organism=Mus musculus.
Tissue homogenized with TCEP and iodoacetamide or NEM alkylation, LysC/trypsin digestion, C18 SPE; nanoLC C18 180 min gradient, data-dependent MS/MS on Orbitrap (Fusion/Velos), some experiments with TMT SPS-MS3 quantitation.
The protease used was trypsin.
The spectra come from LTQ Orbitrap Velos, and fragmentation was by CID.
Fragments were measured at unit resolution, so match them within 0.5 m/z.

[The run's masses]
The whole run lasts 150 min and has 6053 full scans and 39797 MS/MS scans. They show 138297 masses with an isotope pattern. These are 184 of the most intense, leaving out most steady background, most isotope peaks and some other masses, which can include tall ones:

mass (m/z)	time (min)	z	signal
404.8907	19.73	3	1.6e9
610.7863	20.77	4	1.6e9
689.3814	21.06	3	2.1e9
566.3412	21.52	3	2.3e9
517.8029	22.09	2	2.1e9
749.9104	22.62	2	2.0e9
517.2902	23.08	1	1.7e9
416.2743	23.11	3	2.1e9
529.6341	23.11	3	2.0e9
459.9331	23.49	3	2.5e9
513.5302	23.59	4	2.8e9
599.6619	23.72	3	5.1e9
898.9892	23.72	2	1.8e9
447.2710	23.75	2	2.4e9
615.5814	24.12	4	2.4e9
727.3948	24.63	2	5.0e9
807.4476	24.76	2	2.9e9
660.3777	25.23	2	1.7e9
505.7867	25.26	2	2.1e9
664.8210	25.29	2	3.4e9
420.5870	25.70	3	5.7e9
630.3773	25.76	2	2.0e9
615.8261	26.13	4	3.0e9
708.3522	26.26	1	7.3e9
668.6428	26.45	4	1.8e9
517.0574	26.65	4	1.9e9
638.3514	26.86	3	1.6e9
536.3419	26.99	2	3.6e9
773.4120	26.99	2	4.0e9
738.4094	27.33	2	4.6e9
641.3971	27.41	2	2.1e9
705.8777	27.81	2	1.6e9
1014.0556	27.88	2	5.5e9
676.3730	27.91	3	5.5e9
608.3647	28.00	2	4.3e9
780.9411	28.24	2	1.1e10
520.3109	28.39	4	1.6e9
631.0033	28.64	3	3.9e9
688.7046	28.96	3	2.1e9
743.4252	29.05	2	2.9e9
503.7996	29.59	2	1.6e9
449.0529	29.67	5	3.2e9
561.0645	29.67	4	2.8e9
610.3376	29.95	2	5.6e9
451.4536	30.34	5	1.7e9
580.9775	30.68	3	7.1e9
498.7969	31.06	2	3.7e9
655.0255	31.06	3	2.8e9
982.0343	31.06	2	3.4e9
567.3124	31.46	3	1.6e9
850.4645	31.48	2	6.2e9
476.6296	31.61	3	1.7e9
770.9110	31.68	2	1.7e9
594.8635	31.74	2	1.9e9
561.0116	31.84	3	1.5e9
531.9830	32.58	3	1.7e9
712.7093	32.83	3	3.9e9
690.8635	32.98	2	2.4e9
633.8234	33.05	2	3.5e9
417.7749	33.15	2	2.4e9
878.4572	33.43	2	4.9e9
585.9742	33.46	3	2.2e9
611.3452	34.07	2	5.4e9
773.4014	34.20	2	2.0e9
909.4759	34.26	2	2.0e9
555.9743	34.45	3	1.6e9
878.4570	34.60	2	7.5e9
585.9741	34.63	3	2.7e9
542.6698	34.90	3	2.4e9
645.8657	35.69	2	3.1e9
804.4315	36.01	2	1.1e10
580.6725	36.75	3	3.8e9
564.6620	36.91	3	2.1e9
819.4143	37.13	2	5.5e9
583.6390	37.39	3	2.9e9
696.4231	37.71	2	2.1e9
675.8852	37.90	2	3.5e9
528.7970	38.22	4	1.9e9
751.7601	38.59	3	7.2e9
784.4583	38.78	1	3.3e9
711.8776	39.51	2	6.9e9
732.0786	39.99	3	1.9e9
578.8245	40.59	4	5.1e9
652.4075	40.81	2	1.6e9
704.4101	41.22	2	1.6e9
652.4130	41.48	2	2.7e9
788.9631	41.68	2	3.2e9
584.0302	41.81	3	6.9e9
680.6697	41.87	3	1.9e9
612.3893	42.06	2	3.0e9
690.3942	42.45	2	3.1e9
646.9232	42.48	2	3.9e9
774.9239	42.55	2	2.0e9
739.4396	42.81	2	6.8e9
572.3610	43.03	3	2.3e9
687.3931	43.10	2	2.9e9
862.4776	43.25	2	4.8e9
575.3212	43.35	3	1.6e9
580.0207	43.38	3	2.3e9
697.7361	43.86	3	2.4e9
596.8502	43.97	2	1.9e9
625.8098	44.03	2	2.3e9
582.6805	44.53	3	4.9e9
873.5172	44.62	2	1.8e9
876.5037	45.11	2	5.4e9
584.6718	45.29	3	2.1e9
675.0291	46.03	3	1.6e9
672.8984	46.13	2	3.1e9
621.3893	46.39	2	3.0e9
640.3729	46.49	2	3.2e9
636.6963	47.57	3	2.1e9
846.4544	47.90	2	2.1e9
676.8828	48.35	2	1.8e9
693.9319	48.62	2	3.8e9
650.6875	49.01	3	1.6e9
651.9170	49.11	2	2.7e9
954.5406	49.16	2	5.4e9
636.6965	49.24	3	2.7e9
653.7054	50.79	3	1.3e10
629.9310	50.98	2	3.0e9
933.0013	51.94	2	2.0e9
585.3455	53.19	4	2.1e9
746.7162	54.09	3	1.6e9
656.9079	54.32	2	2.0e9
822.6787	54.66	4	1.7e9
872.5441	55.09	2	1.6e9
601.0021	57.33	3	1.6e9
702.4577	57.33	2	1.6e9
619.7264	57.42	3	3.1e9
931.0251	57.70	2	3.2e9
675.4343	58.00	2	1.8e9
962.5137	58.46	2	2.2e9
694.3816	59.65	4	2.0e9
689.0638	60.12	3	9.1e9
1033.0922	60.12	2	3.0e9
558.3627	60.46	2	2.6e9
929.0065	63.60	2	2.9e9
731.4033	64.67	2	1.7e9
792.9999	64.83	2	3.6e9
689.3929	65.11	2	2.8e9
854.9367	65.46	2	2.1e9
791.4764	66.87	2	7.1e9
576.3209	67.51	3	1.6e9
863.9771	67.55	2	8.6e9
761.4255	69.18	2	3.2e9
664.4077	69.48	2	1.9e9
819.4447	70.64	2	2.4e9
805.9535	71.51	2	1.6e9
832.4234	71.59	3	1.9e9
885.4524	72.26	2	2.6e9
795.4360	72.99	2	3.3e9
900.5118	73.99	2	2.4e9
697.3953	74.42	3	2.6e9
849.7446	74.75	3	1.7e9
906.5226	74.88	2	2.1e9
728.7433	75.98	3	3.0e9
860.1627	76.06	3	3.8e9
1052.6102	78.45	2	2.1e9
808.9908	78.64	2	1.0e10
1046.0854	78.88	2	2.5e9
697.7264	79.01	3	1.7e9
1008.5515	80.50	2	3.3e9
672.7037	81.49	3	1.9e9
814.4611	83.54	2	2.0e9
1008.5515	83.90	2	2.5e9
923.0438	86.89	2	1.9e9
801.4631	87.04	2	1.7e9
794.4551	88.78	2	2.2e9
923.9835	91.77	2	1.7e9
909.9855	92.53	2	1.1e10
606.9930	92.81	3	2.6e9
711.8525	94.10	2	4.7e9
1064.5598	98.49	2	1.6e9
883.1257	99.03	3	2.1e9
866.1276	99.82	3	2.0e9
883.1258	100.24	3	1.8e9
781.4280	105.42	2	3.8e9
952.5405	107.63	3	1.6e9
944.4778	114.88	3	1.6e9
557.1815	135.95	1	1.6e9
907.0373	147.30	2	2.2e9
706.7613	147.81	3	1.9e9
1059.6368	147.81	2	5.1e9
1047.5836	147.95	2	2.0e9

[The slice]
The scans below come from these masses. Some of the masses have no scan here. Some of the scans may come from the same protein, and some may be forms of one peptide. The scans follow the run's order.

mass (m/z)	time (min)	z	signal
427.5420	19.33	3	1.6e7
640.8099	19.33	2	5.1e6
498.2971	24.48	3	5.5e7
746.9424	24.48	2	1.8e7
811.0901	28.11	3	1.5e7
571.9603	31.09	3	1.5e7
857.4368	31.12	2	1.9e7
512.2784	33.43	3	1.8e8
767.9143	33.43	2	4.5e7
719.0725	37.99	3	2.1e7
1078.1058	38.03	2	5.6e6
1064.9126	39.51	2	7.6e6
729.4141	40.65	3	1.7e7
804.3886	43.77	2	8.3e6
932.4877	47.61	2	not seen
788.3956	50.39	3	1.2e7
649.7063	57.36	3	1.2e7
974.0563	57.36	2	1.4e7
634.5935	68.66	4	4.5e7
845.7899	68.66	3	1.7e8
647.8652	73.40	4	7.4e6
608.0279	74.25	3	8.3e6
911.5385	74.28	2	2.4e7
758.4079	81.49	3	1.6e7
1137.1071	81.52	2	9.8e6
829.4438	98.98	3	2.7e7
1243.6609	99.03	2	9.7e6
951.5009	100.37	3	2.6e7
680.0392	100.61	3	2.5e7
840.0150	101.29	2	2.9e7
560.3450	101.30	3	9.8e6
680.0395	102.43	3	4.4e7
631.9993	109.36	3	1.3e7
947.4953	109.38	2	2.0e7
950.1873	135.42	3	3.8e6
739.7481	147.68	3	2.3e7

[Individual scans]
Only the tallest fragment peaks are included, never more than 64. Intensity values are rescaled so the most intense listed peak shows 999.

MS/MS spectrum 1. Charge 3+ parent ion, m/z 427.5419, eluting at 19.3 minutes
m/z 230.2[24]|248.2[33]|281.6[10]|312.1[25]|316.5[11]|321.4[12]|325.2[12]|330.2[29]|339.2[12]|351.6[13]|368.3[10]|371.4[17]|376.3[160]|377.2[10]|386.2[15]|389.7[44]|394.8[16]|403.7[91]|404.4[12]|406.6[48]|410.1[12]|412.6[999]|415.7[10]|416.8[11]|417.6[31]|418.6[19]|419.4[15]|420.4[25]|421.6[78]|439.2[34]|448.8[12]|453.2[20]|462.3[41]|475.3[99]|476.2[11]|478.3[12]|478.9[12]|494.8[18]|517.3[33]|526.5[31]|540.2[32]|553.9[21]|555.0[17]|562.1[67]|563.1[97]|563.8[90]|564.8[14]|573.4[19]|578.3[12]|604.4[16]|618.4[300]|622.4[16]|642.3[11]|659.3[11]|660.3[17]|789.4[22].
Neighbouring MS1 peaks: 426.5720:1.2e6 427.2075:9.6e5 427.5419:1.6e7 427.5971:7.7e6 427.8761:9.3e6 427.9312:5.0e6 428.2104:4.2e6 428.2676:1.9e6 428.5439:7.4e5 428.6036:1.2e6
Best hit: [+229.1629]-C[+125.0477]PSVC[+125.0477]HR, probability 0.95
Source protein: Nuclear transcription factor, X-box binding-like 1 (Nfxl1, E9Q8I7)
Ions assigned:
412.6 → y6(2+)
403.7 → y6-NH3(2+) or y6-H2O(2+)
421.6 → precursor-H2O(3+)
540.2 → y3
312.1 → y2
553.9 → b6(2+)

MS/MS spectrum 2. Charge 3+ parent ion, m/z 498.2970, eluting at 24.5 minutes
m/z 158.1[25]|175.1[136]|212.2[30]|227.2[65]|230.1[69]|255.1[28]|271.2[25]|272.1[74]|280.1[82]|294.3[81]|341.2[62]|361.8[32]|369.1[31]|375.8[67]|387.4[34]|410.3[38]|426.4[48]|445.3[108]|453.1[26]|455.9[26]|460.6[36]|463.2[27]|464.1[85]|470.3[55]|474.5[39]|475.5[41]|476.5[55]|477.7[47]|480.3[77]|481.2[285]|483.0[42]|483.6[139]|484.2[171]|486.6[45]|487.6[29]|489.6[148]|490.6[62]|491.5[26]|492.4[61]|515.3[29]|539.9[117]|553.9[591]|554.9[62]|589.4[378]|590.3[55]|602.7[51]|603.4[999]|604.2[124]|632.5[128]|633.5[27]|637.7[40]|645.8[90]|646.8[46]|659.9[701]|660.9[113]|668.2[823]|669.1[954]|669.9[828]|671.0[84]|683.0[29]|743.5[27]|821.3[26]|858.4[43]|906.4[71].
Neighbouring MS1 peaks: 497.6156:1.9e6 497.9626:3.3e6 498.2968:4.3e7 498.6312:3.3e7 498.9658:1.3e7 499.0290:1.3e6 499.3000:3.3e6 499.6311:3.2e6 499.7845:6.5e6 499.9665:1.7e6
Best hit: [+229.1629]-K[+229.1629]YC[+125.0477]QVIR, probability 0.99
Source protein: Large ribosomal subunit protein uL3 (Rpl3, P27659)
Ions assigned:
603.4 → b5(2+)
659.9 → b6(2+)
553.9 → b4(2+)
175.1 → y1
294.3 → b1(2+)
906.4 → y6
387.4 → y3
515.3 → y4
743.5 → y5
271.2 → y2-NH3

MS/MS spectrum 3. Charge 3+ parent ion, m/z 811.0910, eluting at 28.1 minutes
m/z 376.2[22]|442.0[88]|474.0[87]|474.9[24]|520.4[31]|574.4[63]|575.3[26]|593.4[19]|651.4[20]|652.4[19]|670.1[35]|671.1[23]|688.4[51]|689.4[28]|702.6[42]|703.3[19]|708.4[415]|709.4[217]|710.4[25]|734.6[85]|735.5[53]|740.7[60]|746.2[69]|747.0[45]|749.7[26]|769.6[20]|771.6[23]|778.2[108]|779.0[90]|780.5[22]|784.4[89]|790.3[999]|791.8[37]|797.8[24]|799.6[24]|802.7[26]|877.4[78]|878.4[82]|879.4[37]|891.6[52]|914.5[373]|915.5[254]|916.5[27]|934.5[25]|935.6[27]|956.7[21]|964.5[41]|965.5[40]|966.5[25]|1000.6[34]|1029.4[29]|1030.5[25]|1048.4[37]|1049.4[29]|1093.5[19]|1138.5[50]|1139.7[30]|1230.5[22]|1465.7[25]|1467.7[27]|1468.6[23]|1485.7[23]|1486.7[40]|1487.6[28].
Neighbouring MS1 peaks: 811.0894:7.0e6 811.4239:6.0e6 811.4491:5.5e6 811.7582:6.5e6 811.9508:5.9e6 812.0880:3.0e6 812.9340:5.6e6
Best hit: [+229.1629]-M[+15.9949]K[+229.1629]PDFSSAESPEMSGK[+229.1629], probability 0.90
Source protein: Dehydrogenase/reductase SDR family member 1 (Dhrs1, Q99L04)
Ions assigned:
778.2 → b10(2+)
474.0 → b4(2+)
734.6 → b9(2+) or b2
877.4 → y6
964.5 → y7
520.4 → y3
1485.7 → y12
376.2 → y1
780.5 → y5
956.7 → b13(2+)
651.4 → y4

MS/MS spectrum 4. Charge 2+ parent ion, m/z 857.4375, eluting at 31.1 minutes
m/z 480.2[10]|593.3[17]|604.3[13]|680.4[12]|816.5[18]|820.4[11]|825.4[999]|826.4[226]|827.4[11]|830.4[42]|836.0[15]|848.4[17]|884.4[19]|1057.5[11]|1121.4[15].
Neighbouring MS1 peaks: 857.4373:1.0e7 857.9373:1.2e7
Best hit: [+229.1629]-SYLSGM[+15.9949]PEC[+125.0477]K[+229.1629], probability 0.90
Source protein: AP-2 complex subunit mu (Ap2m1, P84091)
Ions assigned:
830.4 → y4
884.4 → b6
593.3 → b3
604.3 → y2
680.4 → b4
480.2 → b2

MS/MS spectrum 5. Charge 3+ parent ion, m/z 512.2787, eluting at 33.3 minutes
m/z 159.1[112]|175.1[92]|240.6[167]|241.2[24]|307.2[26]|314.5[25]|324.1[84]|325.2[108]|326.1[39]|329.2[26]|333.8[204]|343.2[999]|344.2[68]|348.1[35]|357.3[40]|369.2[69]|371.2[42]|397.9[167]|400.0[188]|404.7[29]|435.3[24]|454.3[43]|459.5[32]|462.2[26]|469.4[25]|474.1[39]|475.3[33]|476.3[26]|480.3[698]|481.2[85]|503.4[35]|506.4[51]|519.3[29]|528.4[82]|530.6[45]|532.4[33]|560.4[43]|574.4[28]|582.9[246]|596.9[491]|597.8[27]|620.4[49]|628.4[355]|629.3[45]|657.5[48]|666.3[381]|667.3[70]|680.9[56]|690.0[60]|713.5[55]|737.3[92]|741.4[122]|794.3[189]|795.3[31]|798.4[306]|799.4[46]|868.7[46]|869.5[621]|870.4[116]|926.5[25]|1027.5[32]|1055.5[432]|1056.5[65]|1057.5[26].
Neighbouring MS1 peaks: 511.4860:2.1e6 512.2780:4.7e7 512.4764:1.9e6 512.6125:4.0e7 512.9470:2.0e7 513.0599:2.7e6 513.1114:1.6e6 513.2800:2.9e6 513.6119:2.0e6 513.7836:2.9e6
Best hit: [+229.1629]-VAC[+125.0477]IGAWHPAR, probability 0.99
Source protein: Large ribosomal subunit protein uL3 (Rpl3, P27659) (or a close relative)
Ions assigned:
343.2 → y3
480.3 → y4
869.5 → b6
596.9 → b8(2+)
1055.5 → b7
666.3 → y5
628.4 → b3
798.4 → b5
333.8 → y5(2+)
794.3 → y7
400.0 → b5(2+)
397.9 → y7(2+)
240.6 → y4(2+)
741.4 → b4
870.4 → b6 13C
159.1 → imm W
325.2 → y3-H2O
175.1 → y1
737.3 → y6
481.2 → y4 13C
528.4 → b7(2+)
667.3 → y5 13C
369.2 → y6(2+)
1056.5 → b7 13C
680.9 → b10(2+)
799.4 → b5 13C
629.3 → b3 13C
454.3 → y8(2+)
795.3 → y7 13C
462.2 → y4-H2O
329.2 → b1
435.3 → b6(2+)

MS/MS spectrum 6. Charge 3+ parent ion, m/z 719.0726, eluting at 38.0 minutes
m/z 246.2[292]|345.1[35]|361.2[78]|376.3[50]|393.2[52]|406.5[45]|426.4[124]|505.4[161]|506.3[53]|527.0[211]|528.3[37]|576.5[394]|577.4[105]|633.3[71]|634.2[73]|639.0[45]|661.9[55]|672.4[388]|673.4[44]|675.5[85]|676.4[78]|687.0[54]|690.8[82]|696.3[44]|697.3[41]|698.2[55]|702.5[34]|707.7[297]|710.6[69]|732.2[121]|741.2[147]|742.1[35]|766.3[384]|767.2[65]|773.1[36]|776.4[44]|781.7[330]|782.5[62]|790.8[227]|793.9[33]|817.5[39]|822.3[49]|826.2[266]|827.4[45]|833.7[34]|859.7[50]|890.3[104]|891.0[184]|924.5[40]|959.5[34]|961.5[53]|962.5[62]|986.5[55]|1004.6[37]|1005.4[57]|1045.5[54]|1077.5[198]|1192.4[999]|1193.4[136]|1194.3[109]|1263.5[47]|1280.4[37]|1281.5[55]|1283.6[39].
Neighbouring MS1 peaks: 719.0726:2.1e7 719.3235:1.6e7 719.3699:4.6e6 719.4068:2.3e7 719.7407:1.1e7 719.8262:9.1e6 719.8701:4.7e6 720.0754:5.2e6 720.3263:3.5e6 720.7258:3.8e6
Best hit: [+229.1629]-AHLMEIQVNGGTVAEK[+229.1629], probability 0.99
Source protein: Large ribosomal subunit protein uL3 (Rpl3, P27659)
Ions assigned:
576.5 → y3 or b8(2+)
672.4 → y11(2+)
781.7 → b13-H2O(2+)
826.2 → b14(2+)
790.8 → b13(2+)
527.0 → b7(2+)
505.4 → y2
741.2 → b12(2+)
732.2 → b12-H2O(2+)
890.3 → y7 or b15(2+)
675.5 → y4
690.8 → b11(2+)
661.9 → b10(2+)
506.3 → y2 13C
859.7 → y14(2+)
376.3 → y1
406.5 → b5(2+)
776.4 → y5
924.5 → b6
1004.6 → y8
833.7 → y6

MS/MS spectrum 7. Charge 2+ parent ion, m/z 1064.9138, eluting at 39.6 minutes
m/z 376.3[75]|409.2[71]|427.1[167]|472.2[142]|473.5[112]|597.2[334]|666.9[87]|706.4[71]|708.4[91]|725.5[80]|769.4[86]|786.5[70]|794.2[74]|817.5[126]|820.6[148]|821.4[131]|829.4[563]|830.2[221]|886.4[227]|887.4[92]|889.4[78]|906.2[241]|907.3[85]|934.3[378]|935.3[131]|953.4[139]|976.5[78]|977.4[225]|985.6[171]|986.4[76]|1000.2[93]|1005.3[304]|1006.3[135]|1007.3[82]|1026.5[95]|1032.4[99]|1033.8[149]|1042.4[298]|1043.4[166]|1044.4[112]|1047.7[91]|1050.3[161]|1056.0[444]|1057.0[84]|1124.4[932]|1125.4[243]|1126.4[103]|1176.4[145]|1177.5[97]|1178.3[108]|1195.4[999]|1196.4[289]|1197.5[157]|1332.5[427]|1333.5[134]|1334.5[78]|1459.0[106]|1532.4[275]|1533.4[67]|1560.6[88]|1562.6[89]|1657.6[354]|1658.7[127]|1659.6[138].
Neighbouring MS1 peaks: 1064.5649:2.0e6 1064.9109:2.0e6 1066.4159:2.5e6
Best hit: C[+125.0477]ENPC[+125.0477]HAGNC[+125.0477]QPC[+125.0477]PR, probability 0.99
Source protein: Nuclear transcription factor, X-box binding-like 1 (Nfxl1, E9Q8I7)
Ions assigned:
1195.4 → y9
1124.4 → y8
829.4 → y12(2+)
1056.0 → precursor-H2O(2+)
1332.5 → y10
934.3 → b6
1657.6 → y12
597.2 → y4
1005.3 → b7
1196.4 → y9 13C
1532.4 → b11
1125.4 → y8 13C
906.2 → a6
886.4 → y13(2+)
1176.4 → b9
472.2 → b3
953.4 → y6
1006.3 → b7 13C
1333.5 → y10 13C
935.3 → b6 13C
1658.7 → y12 13C
1177.5 → b9 13C
1560.6 → y11
666.9 → y10(2+)
725.5 → y5
1533.4 → b11 13C

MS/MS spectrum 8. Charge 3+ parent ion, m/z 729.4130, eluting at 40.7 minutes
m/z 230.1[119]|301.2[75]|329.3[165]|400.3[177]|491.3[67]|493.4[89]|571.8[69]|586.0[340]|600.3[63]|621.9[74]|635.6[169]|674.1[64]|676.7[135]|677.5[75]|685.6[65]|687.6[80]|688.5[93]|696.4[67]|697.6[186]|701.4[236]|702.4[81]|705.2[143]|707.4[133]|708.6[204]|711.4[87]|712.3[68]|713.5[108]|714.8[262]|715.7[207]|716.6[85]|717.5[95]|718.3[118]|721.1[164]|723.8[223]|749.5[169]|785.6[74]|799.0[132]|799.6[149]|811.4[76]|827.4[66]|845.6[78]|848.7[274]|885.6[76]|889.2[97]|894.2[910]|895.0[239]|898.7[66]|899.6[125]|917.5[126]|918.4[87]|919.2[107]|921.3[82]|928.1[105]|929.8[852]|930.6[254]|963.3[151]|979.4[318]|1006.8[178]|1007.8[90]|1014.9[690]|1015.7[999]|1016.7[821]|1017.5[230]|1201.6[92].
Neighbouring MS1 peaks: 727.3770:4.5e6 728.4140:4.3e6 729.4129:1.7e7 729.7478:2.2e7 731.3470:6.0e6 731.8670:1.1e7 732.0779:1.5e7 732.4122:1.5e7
Best hit: [+229.1629]-VAPMK[+229.1629]GQVC[+125.0477]VVTGASR, probability 0.99
Source protein: Dehydrogenase/reductase SDR family member 1 (Dhrs1, Q99L04)
Ions assigned:
894.2 → y14(2+)
929.8 → y15(2+)
586.0 → b7(2+)
848.7 → b11(2+)
723.8 → precursor-H2O(3+)
1006.8 → b15(2+)
400.3 → b2
749.5 → b9(2+)
635.6 → b8(2+)
329.3 → b1
963.3 → b14(2+)
799.0 → b10(2+)
917.5 → y8
1201.6 → y11
493.4 → b5(2+)
918.4 → y8 13C
845.6 → y13(2+)
301.2 → a1
491.3 → y5

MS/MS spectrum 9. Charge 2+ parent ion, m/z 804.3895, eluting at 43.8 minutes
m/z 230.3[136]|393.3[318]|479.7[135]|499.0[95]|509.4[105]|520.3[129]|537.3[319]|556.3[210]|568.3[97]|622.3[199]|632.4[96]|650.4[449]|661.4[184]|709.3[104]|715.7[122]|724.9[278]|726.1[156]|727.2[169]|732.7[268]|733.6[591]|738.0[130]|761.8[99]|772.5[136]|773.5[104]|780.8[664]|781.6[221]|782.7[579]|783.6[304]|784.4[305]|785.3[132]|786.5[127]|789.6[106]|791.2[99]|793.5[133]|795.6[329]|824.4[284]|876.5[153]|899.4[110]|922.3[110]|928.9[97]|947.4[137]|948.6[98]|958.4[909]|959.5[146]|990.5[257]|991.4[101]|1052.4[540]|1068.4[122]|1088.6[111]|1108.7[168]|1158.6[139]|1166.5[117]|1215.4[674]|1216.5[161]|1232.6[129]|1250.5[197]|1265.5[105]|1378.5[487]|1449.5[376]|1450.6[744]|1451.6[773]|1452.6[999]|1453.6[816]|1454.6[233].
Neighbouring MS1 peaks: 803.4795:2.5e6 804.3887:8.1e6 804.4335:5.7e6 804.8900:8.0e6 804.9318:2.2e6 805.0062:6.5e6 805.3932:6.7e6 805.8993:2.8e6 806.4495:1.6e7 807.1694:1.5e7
Best hit: [+229.1629]-YYC[+125.0477]YC[+125.0477]GK[+229.1629], probability 0.90
Source protein: Nuclear transcription factor, X-box binding-like 1 (Nfxl1, E9Q8I7)
Ions assigned:
1215.4 → y6
1052.4 → y5
795.6 → precursor-H2O(2+)
393.3 → b1
784.4 → b3
824.4 → y4
556.3 → b2
661.4 → y3
1216.5 → y6 13C
947.4 → b4
785.3 → b3 13C
1232.6 → b6

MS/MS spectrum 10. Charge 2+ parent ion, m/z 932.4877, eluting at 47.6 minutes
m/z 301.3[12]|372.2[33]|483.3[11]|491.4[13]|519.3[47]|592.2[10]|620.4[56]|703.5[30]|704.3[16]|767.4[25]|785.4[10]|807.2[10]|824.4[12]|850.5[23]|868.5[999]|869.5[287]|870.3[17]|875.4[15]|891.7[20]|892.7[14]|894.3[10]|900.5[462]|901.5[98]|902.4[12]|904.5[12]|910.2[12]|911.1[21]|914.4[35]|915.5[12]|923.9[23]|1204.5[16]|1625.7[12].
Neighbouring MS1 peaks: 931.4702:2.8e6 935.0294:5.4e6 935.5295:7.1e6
Best hit: [+229.1629]-M[+15.9949]AVLANGVMNSLQDR, probability 0.60
Source protein: ADP-ribosylation factor GTPase-activating protein 2 (Arfgap2, Q99K28), if the peptide is right
Ions assigned:
519.3 → a3
703.5 → a5

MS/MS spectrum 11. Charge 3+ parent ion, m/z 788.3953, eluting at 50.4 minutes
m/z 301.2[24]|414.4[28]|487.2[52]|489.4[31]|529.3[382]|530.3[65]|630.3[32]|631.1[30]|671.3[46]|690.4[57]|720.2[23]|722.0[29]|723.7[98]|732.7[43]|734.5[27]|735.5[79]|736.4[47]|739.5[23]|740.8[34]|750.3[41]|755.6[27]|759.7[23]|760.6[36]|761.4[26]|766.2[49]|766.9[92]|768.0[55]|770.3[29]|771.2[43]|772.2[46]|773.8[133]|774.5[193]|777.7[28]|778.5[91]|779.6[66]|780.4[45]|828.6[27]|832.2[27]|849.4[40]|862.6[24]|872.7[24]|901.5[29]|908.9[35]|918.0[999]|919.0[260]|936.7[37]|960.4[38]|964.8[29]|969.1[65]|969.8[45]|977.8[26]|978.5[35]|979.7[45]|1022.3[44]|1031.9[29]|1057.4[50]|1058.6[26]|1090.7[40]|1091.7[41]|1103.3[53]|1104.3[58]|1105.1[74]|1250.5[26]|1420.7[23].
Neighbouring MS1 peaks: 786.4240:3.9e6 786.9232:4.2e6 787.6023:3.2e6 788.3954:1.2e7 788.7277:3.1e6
Best hit: [+229.1629]-ALDPAMREVEEDC[+125.0477]SSK[+229.1629], probability 0.99
Source protein: Interferon-induced very large GTPase 1 (Gvin1, Q80SU7)
Ions assigned:
918.0 → y13(2+)
529.3 → b3
778.5 → y4
530.3 → b3 13C
690.4 → y9(2+)
414.4 → b2
828.6 → b6
1250.5 → y8
301.2 → b1

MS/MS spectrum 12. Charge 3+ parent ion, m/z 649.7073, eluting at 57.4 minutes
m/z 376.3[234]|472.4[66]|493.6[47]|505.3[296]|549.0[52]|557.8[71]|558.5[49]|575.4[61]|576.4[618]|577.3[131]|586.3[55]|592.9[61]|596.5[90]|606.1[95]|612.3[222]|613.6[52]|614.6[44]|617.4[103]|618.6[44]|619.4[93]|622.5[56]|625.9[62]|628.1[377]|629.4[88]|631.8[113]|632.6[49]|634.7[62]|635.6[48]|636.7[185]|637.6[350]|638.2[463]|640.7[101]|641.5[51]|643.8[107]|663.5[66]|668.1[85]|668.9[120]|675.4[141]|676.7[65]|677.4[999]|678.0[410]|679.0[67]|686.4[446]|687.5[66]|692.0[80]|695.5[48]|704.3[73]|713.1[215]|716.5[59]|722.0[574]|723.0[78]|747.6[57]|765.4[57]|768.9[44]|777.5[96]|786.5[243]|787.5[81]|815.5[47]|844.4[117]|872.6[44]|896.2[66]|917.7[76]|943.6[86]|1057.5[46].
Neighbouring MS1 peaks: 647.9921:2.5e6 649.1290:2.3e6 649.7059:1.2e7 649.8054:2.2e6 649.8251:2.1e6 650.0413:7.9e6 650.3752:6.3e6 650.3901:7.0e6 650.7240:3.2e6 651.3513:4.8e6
Against scan 6, the neutral mass is about 208.10 Da lighter. Recurring here: scan 6's y1, y2 and y4. Shifted by that mass, divided by the ion's charge: scan 6's b6 to 716.5 (b4 here), b10(2+) to 557.8 (b8(2+) here), b12(2+) to 636.7 (b10(2+) here), b13(2+) to 686.4 (b11(2+) here), b14(2+) to 722.0 (b12(2+) here).
Best hit: [+229.1629]-LMEIQVNGGTVAEK[+229.1629], probability 0.99
Source protein: Large ribosomal subunit protein uL3 (Rpl3, P27659)
Ions assigned:
677.4 → b11-H2O(2+)
576.4 → y3
722.0 → b12(2+)
686.4 → b11(2+)
628.1 → b10-H2O(2+)
505.3 → y2
786.5 → b13(2+)
376.3 → y1
713.1 → b12-H2O(2+)
636.7 → b10(2+)
675.4 → y4
577.3 → y3 13C
844.4 → b5
643.8 → precursor-H2O(3+)
777.5 → b13-H2O(2+)
943.6 → b6
557.8 → b8(2+)
716.5 → b4
815.5 → y6-H2O
1057.5 → b7

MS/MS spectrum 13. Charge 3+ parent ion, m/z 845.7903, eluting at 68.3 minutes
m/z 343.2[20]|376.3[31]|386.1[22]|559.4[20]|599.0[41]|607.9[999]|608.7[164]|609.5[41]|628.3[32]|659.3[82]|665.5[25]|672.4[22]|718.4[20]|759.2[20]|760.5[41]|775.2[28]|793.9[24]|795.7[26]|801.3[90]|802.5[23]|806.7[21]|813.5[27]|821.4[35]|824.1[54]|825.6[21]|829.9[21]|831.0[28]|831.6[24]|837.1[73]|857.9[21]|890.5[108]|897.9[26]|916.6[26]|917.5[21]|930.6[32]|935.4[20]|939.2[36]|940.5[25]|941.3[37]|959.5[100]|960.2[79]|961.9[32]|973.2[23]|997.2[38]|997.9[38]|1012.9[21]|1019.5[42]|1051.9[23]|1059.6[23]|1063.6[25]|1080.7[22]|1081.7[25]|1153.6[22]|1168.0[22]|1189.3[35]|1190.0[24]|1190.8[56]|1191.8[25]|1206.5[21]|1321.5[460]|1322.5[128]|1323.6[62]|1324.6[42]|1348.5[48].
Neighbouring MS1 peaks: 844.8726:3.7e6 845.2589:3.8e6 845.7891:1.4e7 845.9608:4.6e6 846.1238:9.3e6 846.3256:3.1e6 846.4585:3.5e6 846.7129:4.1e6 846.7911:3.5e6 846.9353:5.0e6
Best hit: [+229.1629]-MC[+125.0477]EIVFEDPK[+229.1629]TPGEK[+229.1629], probability 0.99
Source protein: Bifunctional glutamate/proline--tRNA ligase (Eprs1, Q8CGC7)
Ions assigned:
607.9 → y7(2+)
1321.5 → b8
1322.5 → b8 13C
659.3 → y4
760.5 → y5
376.3 → y1
665.5 → y8(2+)
1080.7 → b14(2+)
1206.5 → b7
718.4 → b3

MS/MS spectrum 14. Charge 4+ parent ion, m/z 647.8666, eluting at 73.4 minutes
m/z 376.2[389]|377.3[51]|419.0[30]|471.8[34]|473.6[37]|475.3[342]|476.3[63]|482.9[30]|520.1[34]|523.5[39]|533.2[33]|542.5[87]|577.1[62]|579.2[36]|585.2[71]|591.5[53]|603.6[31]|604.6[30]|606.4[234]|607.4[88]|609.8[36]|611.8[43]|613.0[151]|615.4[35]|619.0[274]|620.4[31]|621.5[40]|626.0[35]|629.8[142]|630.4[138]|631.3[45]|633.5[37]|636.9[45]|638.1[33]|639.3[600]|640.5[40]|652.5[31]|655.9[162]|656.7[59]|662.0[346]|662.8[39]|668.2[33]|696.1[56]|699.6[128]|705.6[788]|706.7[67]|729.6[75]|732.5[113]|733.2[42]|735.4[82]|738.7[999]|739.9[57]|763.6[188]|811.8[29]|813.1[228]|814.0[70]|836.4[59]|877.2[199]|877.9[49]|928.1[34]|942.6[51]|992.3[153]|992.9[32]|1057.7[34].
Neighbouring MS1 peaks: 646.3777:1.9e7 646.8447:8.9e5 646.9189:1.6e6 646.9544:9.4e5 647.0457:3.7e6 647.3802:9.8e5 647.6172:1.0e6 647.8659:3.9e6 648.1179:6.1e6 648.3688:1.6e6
Best hit: [+229.1629]-HGVSYVSLWPGLVQTEMVK[+229.1629], probability 0.99
Source protein: Dehydrogenase/reductase SDR family member 1 (Dhrs1, Q99L04)
Ions assigned:
376.2 → y1
475.3 → y2
606.4 → y3
813.1 → b13(2+)
877.2 → b14(2+)
763.6 → b12(2+)
992.3 → b16(2+)
629.8 → b9(2+)
607.4 → y3 13C
735.4 → y4
476.3 → y2 13C
836.4 → y5
377.3 → y1 13C
1057.7 → b17(2+)

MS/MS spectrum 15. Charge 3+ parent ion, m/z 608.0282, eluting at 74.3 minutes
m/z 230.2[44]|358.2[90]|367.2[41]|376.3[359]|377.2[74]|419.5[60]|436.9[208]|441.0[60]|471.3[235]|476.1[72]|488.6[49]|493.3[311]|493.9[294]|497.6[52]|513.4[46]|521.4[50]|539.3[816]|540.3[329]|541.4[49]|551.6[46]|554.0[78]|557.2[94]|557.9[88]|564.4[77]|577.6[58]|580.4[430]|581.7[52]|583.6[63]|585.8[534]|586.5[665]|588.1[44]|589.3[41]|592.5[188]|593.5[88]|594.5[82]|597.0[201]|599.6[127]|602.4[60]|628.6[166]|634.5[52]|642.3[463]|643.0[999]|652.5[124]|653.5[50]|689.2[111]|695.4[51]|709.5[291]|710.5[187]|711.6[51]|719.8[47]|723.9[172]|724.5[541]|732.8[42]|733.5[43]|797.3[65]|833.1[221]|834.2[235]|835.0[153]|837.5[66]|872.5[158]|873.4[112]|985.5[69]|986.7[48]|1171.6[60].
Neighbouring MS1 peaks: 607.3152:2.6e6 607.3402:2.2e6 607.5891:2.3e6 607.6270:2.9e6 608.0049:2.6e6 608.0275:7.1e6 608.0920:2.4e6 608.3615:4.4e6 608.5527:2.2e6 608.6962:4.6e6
Best hit: [+229.1629]-WASGGLALQGIYK[+229.1629], probability 0.99
Source protein: Interferon-induced very large GTPase 1 (Gvin1, Q80SU7)
Ions assigned:
539.3 → y2
585.8 → b10(2+)
642.3 → b11(2+)
376.3 → y1
540.3 → y2 13C
493.3 → b8(2+)
709.5 → y4
436.9 → b7(2+)
723.9 → b12(2+)
872.5 → b7
652.5 → y3
873.4 → b7 13C
358.2 → y1-H2O
377.2 → y1 13C
476.1 → y6(2+)
985.5 → b8
837.5 → y5
521.4 → y2-H2O
653.5 → y3 13C
986.7 → b8 13C

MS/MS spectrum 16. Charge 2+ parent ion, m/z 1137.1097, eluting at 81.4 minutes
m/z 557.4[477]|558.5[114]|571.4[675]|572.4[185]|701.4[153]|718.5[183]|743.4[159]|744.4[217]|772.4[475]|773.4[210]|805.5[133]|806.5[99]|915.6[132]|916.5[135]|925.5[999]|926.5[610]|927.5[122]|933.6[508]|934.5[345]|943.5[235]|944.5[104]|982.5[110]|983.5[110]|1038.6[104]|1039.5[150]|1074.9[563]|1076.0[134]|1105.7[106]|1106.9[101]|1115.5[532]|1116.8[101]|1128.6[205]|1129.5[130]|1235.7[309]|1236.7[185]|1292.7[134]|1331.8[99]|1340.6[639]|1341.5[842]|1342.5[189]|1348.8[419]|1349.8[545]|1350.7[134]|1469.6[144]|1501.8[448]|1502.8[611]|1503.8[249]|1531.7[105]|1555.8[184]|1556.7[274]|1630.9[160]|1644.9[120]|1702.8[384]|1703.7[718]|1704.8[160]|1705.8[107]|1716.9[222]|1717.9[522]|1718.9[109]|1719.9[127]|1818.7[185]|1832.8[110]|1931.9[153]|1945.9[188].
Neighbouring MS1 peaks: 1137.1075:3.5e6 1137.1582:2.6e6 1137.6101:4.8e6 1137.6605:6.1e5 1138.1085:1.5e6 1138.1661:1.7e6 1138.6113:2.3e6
Best hit: [+229.1629]-LLDFSQPNSVAELQETPR, probability 0.90
Source protein: Interferon-induced very large GTPase 1 (Gvin1, Q80SU7)
Ions assigned:
571.4 → b3
1340.6 → y12
933.6 → b6
1702.8 → y15
934.5 → b6 13C
943.5 → y8
572.4 → b3 13C
1555.8 → y14
718.5 → b4
743.4 → y6
916.5 → b6-NH3
805.5 → b5
915.6 → b6-H2O
944.5 → y8 13C

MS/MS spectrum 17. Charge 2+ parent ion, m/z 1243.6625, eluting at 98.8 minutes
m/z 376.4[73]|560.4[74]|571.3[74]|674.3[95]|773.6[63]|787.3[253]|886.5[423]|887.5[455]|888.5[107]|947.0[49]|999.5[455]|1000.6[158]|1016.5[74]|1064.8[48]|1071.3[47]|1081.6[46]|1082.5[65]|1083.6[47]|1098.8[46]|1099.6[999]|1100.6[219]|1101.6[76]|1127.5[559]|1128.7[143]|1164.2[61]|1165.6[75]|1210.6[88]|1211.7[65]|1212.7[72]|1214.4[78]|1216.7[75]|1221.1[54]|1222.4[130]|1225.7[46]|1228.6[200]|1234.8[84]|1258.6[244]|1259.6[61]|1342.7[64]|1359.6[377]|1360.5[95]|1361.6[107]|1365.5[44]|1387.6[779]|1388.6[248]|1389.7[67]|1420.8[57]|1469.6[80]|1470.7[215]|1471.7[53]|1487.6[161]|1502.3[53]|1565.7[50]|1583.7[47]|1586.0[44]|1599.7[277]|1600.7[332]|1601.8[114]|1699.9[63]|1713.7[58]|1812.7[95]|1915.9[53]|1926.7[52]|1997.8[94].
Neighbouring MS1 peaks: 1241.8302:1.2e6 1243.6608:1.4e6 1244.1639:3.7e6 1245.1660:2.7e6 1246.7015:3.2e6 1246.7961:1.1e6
Best hit: [+229.1629]-IC[+125.0477]SEVLQMEPDNVNALK[+229.1629], probability 0.99
Source protein: DnaJ homolog subfamily C member 3 (Dnajc3, Q91YW3)
Ions assigned:
1099.6 → y8
1387.6 → b9
1127.5 → b7
999.5 → b6
887.5 → y6
886.5 → b5
1359.6 → y10
1600.7 → y12
1599.7 → b11
787.3 → b4
1388.6 → b9 13C
1258.6 → b8
1100.6 → y8 13C
1470.7 → y11-NH3
1228.6 → y9
1487.6 → y11
1000.6 → b6 13C
1128.7 → b7 13C
1601.8 → y12 13C
888.5 → y6 13C
1360.5 → y10 13C
674.3 → y4
1812.7 → b13
1997.8 → b15
1210.6 → y9-H2O
1234.8 → precursor-H2O(2+)
1469.6 → y11-H2O
571.3 → b2
560.4 → y3
1082.5 → y8-NH3
1342.7 → y10-NH3
1699.9 → y13
773.6 → y5
1259.6 → b8 13C
1713.7 → b12
1915.9 → y15
1471.7 → y11-NH3 13C
1083.6 → y8-NH3 13C
1081.6 → y8-H2O

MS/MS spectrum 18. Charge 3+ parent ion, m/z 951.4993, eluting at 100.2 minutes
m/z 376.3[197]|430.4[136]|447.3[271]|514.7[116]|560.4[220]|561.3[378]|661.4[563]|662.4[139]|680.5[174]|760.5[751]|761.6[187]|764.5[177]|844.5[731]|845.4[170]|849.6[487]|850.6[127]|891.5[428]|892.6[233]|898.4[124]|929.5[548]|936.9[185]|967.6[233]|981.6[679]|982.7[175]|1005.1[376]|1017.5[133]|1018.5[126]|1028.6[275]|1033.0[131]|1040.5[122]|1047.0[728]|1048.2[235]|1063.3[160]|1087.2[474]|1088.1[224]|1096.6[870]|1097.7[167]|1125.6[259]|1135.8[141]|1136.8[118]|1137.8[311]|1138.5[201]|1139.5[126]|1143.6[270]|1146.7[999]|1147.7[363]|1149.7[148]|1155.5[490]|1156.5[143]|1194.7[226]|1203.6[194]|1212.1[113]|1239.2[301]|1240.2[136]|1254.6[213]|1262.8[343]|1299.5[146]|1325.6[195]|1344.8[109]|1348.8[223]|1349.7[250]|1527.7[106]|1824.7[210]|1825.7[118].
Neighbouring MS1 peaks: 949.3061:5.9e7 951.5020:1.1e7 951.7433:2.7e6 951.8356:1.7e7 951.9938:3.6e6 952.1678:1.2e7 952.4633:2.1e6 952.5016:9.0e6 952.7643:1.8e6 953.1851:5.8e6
Best hit: [+229.1629]-VTMPGEPVDVAC[+125.0477]GVDHMVTLAK[+229.1629], probability 0.99
Source protein: RCC1-like G exchanging factor-like protein (Rcc1l, Q9CYF5)
Ions assigned:
1146.7 → y19(2+)
1096.6 → b18(2+)
760.5 → y5
844.5 → b6
1047.0 → b17(2+)
981.6 → b16(2+)
661.4 → y4
1155.5 → b9
849.6 → y13(2+)
891.5 → y6
561.3 → b3
1005.1 → y16(2+)
1262.8 → y21(2+)
1239.2 → b21(2+)
1028.6 → y7
447.3 → y2
1143.6 → y8
1125.6 → y8-H2O
892.6 → y6 13C
1194.7 → b20-H2O(2+)
560.4 → y3
1254.6 → b10
1824.7 → b15
376.3 → y1
1325.6 → b11
761.6 → y5 13C
764.5 → y11(2+)
845.4 → b6 13C
1156.5 → b9 13C
662.4 → y4 13C
430.4 → b2
1040.5 → b8
1825.7 → b15 13C
514.7 → y7(2+)
1212.1 → y20(2+)
1527.7 → y11

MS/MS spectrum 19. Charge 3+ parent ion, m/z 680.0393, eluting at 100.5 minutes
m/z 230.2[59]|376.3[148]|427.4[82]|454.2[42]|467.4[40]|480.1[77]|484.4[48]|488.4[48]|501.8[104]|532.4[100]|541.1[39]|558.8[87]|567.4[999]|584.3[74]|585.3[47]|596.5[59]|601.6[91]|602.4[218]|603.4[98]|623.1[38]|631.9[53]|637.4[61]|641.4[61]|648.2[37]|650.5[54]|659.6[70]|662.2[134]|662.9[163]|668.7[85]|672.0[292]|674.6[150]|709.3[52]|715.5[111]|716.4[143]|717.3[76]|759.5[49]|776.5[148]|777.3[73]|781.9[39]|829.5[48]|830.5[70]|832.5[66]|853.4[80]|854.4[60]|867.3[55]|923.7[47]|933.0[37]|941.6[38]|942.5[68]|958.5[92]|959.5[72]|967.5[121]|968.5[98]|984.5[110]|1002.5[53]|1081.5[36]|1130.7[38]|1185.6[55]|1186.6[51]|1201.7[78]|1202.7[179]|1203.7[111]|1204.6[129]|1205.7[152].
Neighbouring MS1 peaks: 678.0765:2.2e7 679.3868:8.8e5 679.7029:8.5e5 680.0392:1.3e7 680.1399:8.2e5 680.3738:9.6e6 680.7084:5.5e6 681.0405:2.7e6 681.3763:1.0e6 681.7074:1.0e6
Best hit: [+229.1629]-LTSAINELNHC[+125.0477]LSLR, probability 0.99
Source protein: Bifunctional glutamate/proline--tRNA ligase (Eprs1, Q8CGC7)
Ions assigned:
602.4 → b4
716.4 → y5
662.2 → b10(2+) or y10(2+)
967.5 → y7
715.5 → b5
603.4 → b4 13C
958.5 → b7
427.4 → y6(2+)
853.4 → y6
717.3 → y5 13C
832.5 → b12(2+)
1185.6 → b9
1186.6 → b9 13C
829.5 → b6
484.4 → y7(2+)
488.4 → y4

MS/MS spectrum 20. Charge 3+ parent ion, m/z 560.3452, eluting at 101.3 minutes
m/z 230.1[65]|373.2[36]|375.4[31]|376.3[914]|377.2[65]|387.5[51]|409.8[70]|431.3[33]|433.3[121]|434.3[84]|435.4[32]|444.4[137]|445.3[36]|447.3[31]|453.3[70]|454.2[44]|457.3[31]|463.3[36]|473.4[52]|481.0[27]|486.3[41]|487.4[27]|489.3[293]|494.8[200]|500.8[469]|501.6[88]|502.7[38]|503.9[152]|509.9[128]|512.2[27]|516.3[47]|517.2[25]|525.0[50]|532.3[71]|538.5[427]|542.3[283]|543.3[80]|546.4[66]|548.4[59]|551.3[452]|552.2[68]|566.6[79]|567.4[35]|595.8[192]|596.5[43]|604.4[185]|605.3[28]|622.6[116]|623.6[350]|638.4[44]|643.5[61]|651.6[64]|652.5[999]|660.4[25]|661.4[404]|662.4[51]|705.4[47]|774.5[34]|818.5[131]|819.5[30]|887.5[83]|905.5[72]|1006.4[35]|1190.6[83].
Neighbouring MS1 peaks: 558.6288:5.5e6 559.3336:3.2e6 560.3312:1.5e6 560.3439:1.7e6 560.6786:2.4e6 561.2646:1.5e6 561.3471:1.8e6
Best hit: [+229.1629]-TFLNISLGDIK[+229.1629], probability 0.98
Source protein: Interferon-induced very large GTPase 1 (Gvin1, Q80SU7)
Ions assigned:
652.5 → b10(2+)
376.3 → y1
500.8 → b7-H2O(2+)
538.5 → b8(2+)
661.4 → y4
489.3 → y2
595.8 → b9(2+)
604.4 → y3
444.4 → b6-H2O(2+)
818.5 → b5
509.9 → b7(2+)
1190.6 → b9
887.5 → b6-H2O
905.5 → b6
409.8 → b5(2+)
453.3 → b6(2+)
377.2 → y1 13C
662.4 → y4 13C
705.4 → b4
774.5 → y5
431.3 → y6(2+)
819.5 → b5 13C
605.3 → y3 13C

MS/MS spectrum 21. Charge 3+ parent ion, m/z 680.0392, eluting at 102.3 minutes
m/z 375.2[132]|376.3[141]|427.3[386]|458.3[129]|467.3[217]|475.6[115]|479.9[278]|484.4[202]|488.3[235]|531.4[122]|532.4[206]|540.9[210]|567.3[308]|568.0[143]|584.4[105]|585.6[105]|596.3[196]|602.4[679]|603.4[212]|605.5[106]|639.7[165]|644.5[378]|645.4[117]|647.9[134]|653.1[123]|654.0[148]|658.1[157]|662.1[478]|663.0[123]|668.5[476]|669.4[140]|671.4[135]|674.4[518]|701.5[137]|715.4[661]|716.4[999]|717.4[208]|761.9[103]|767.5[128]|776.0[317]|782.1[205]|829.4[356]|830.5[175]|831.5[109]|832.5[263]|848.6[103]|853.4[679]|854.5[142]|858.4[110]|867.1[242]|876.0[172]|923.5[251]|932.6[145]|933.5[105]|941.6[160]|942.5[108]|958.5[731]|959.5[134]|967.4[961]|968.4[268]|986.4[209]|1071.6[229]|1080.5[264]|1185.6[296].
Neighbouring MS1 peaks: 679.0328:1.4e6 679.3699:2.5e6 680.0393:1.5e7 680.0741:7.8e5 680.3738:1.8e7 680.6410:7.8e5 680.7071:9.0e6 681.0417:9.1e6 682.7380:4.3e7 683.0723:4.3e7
Same precursor as scan 19, but 2 min later. Recurring here: that scan's b9, b12(2+), y4, y5, y6, y6(2+), y7 and y7(2+).
Best hit: [+229.1629]-LTSAINELNHC[+125.0477]LSLR, probability 0.99
Source protein: Bifunctional glutamate/proline--tRNA ligase (Eprs1, Q8CGC7)
Ions assigned:
716.4 → y5
967.4 → y7
958.5 → b7
602.4 → b4
853.4 → y6
715.4 → b5
674.4 → precursor-H2O(3+)
662.1 → b10(2+) or y10(2+)
427.3 → y6(2+)
829.4 → b6
776.0 → b11(2+)
1185.6 → b9
968.4 → y7 13C
1080.5 → y8
832.5 → b12(2+)
923.5 → b14-H2O(2+)
867.1 → b13-H2O(2+)
488.3 → y4
1071.6 → b8
603.4 → b4 13C
540.9 → y8(2+)
717.4 → y5 13C
484.4 → y7(2+)
830.5 → b6 13C
876.0 → b13(2+)
932.6 → b14(2+)
854.5 → y6 13C
959.5 → b7 13C
375.2 → y3
531.4 → b3
605.5 → y9(2+)
584.4 → b4-H2O or b9-H2O(2+)
848.6 → y14(2+)

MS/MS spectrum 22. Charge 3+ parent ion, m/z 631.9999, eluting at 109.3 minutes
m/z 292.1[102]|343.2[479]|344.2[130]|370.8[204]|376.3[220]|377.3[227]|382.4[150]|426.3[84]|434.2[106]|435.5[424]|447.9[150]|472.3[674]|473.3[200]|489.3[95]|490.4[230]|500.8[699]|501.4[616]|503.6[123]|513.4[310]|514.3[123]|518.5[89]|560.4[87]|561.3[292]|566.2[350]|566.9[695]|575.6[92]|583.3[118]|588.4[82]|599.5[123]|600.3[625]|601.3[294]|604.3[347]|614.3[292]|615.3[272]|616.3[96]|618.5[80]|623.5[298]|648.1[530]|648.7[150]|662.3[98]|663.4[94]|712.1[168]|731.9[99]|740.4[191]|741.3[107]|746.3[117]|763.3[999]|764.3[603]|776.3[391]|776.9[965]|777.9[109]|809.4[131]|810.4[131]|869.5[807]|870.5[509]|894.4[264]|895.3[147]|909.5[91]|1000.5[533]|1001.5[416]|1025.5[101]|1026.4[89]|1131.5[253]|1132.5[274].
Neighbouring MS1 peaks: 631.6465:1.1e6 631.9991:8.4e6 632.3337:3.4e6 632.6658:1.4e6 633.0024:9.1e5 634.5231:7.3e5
Best hit: [+229.1629]-LGNLLEMMYQEPAR, probability 0.99
Source protein: Deoxyguanosine kinase, mitochondrial (Dguok, Q9QX60)
Ions assigned:
763.3 → y6
869.5 → b6
500.8 → b7(2+)
472.3 → y4
600.3 → y5
764.3 → y6 13C
1000.5 → b7
648.1 → b9(2+)
870.5 → b6 13C
343.2 → y3 or b1
1001.5 → b7 13C
776.3 → y13(2+) or b11(2+)
566.2 → b8(2+)
513.4 → y8(2+)
601.3 → y5 13C
894.4 → y7
1131.5 → b8
473.3 → y4 13C
740.4 → b5
712.1 → b10(2+)
382.4 → y6(2+) or b2-H2O
447.9 → y7(2+)
895.3 → y7 13C
746.3 → y6-NH3
741.3 → b5 13C
1025.5 → y8

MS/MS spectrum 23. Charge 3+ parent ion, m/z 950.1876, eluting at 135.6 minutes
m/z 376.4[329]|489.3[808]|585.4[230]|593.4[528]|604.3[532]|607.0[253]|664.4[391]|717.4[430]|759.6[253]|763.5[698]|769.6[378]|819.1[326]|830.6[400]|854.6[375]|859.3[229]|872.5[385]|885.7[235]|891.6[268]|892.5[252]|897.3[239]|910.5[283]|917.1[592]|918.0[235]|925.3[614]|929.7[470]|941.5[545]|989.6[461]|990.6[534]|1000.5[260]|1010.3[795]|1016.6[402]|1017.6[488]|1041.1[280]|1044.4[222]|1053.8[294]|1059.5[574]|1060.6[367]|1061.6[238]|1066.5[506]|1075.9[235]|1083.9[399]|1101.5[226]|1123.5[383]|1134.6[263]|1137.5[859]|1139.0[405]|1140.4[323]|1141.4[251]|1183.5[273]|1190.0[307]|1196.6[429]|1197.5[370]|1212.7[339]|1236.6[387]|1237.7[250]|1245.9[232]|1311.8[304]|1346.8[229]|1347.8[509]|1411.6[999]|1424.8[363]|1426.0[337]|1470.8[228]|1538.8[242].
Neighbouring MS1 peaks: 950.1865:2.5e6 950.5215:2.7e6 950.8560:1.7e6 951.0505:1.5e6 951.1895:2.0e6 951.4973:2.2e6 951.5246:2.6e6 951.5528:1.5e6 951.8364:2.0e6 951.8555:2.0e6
Best hit: [+229.1629]-ELLSSLGSPVVLC[+125.0477]HNDLLC[+125.0477]K[+229.1629], probability 0.99
Source protein: Ethanolamine kinase 1 (Etnk1, Q9D4V0)
Ions assigned:
1010.3 → b16(2+)
917.1 → y12(2+)
1059.5 → y6
604.3 → y2
1066.5 → b17(2+)
717.4 → y3
1196.6 → y7
1016.6 → b8
830.6 → y4
872.5 → b6
769.6 → y9(2+)
1197.5 → y7 13C
1060.6 → y6 13C
1424.8 → y8 or b12
1212.7 → b10
376.4 → y1
819.1 → y10(2+)
1311.8 → b11
607.0 → b10(2+)
1245.9 → y19(2+)
585.4 → b3

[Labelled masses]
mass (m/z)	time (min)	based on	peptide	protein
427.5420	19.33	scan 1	[+229.1629]-C[+125.0477]PSVC[+125.0477]HR	Nfxl1
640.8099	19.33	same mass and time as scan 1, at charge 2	[+229.1629]-C[+125.0477]PSVC[+125.0477]HR	Nfxl1
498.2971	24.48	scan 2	[+229.1629]-K[+229.1629]YC[+125.0477]QVIR	Rpl3
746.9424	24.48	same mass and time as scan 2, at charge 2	[+229.1629]-K[+229.1629]YC[+125.0477]QVIR	Rpl3
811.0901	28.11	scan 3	[+229.1629]-M[+15.9949]K[+229.1629]PDFSSAESPEMSGK[+229.1629]	Dhrs1
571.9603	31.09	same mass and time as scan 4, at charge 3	[+229.1629]-SYLSGM[+15.9949]PEC[+125.0477]K[+229.1629]	Ap2m1
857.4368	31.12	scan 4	[+229.1629]-SYLSGM[+15.9949]PEC[+125.0477]K[+229.1629]	Ap2m1
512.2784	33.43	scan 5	[+229.1629]-VAC[+125.0477]IGAWHPAR	Rpl3 (or a close relative)
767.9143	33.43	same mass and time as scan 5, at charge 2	[+229.1629]-VAC[+125.0477]IGAWHPAR	Rpl3 (or a close relative)
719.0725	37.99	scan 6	[+229.1629]-AHLMEIQVNGGTVAEK[+229.1629]	Rpl3
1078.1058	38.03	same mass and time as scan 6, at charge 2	[+229.1629]-AHLMEIQVNGGTVAEK[+229.1629]	Rpl3
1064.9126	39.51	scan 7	C[+125.0477]ENPC[+125.0477]HAGNC[+125.0477]QPC[+125.0477]PR	Nfxl1
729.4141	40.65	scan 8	[+229.1629]-VAPMK[+229.1629]GQVC[+125.0477]VVTGASR	Dhrs1
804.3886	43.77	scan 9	[+229.1629]-YYC[+125.0477]YC[+125.0477]GK[+229.1629]	Nfxl1
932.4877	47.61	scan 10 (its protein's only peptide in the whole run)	[+229.1629]-M[+15.9949]AVLANGVMNSLQDR (uncertain)	Arfgap2, if the peptide is right (rests on one peptide)
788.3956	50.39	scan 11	[+229.1629]-ALDPAMREVEEDC[+125.0477]SSK[+229.1629]	Gvin1
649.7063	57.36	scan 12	[+229.1629]-LMEIQVNGGTVAEK[+229.1629]	Rpl3
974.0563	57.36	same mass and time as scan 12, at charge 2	[+229.1629]-LMEIQVNGGTVAEK[+229.1629]	Rpl3
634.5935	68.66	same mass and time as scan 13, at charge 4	[+229.1629]-MC[+125.0477]EIVFEDPK[+229.1629]TPGEK[+229.1629]	Eprs1
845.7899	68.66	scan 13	[+229.1629]-MC[+125.0477]EIVFEDPK[+229.1629]TPGEK[+229.1629]	Eprs1
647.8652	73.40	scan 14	[+229.1629]-HGVSYVSLWPGLVQTEMVK[+229.1629]	Dhrs1
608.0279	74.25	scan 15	[+229.1629]-WASGGLALQGIYK[+229.1629]	Gvin1
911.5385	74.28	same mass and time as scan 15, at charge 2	[+229.1629]-WASGGLALQGIYK[+229.1629]	Gvin1
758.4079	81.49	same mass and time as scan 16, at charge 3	[+229.1629]-LLDFSQPNSVAELQETPR	Gvin1
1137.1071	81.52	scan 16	[+229.1629]-LLDFSQPNSVAELQETPR	Gvin1
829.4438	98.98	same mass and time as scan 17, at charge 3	[+229.1629]-IC[+125.0477]SEVLQMEPDNVNALK[+229.1629]	Dnajc3
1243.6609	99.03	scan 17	[+229.1629]-IC[+125.0477]SEVLQMEPDNVNALK[+229.1629]	Dnajc3
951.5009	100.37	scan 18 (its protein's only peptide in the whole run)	[+229.1629]-VTMPGEPVDVAC[+125.0477]GVDHMVTLAK[+229.1629]	Rcc1l (rests on one peptide)
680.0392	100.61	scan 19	[+229.1629]-LTSAINELNHC[+125.0477]LSLR	Eprs1
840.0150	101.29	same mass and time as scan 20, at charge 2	[+229.1629]-TFLNISLGDIK[+229.1629]	Gvin1
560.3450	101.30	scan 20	[+229.1629]-TFLNISLGDIK[+229.1629]	Gvin1
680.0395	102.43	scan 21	[+229.1629]-LTSAINELNHC[+125.0477]LSLR	Eprs1
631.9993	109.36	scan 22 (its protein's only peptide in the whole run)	[+229.1629]-LGNLLEMMYQEPAR	Dguok (rests on one peptide)
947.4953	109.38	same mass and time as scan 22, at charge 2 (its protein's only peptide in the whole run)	[+229.1629]-LGNLLEMMYQEPAR	Dguok (rests on one peptide)
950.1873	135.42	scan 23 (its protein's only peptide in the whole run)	[+229.1629]-ELLSSLGSPVVLC[+125.0477]HNDLLC[+125.0477]K[+229.1629]	Etnk1 (rests on one peptide)
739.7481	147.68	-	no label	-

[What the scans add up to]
- Scans 1, 7 and 9: 3 peptides of Nuclear transcription factor, X-box binding-like 1 (Nfxl1, E9Q8I7). These scans cover residues 239-245, 330-344 and 515-521 of its 918 residues.
- Scans 2, 5, 6 and 12: 4 peptides of Large ribosomal subunit protein uL3 (Rpl3, P27659). These scans cover residues 155-161, 178-193 and 251-261 of its 403 residues. 1 of the peptides could also come from a close relative.
- Scans 3, 8 and 14: 3 peptides of Dehydrogenase/reductase SDR family member 1 (Dhrs1, Q99L04). These scans cover residues 2-17, 184-202 and 219-234 of its 313 residues.
- Scans 11, 15, 16 and 20: 4 peptides of Interferon-induced very large GTPase 1 (Gvin1, Q80SU7). These scans cover residues 78-95, 184-196, 2182-2192 and 2256-2271 of its 2427 residues.
- Scans 13, 19 and 21: 2 peptides of Bifunctional glutamate/proline--tRNA ligase (Eprs1, Q8CGC7). These scans cover residues 95-109 and 1251-1265 of its 1512 residues.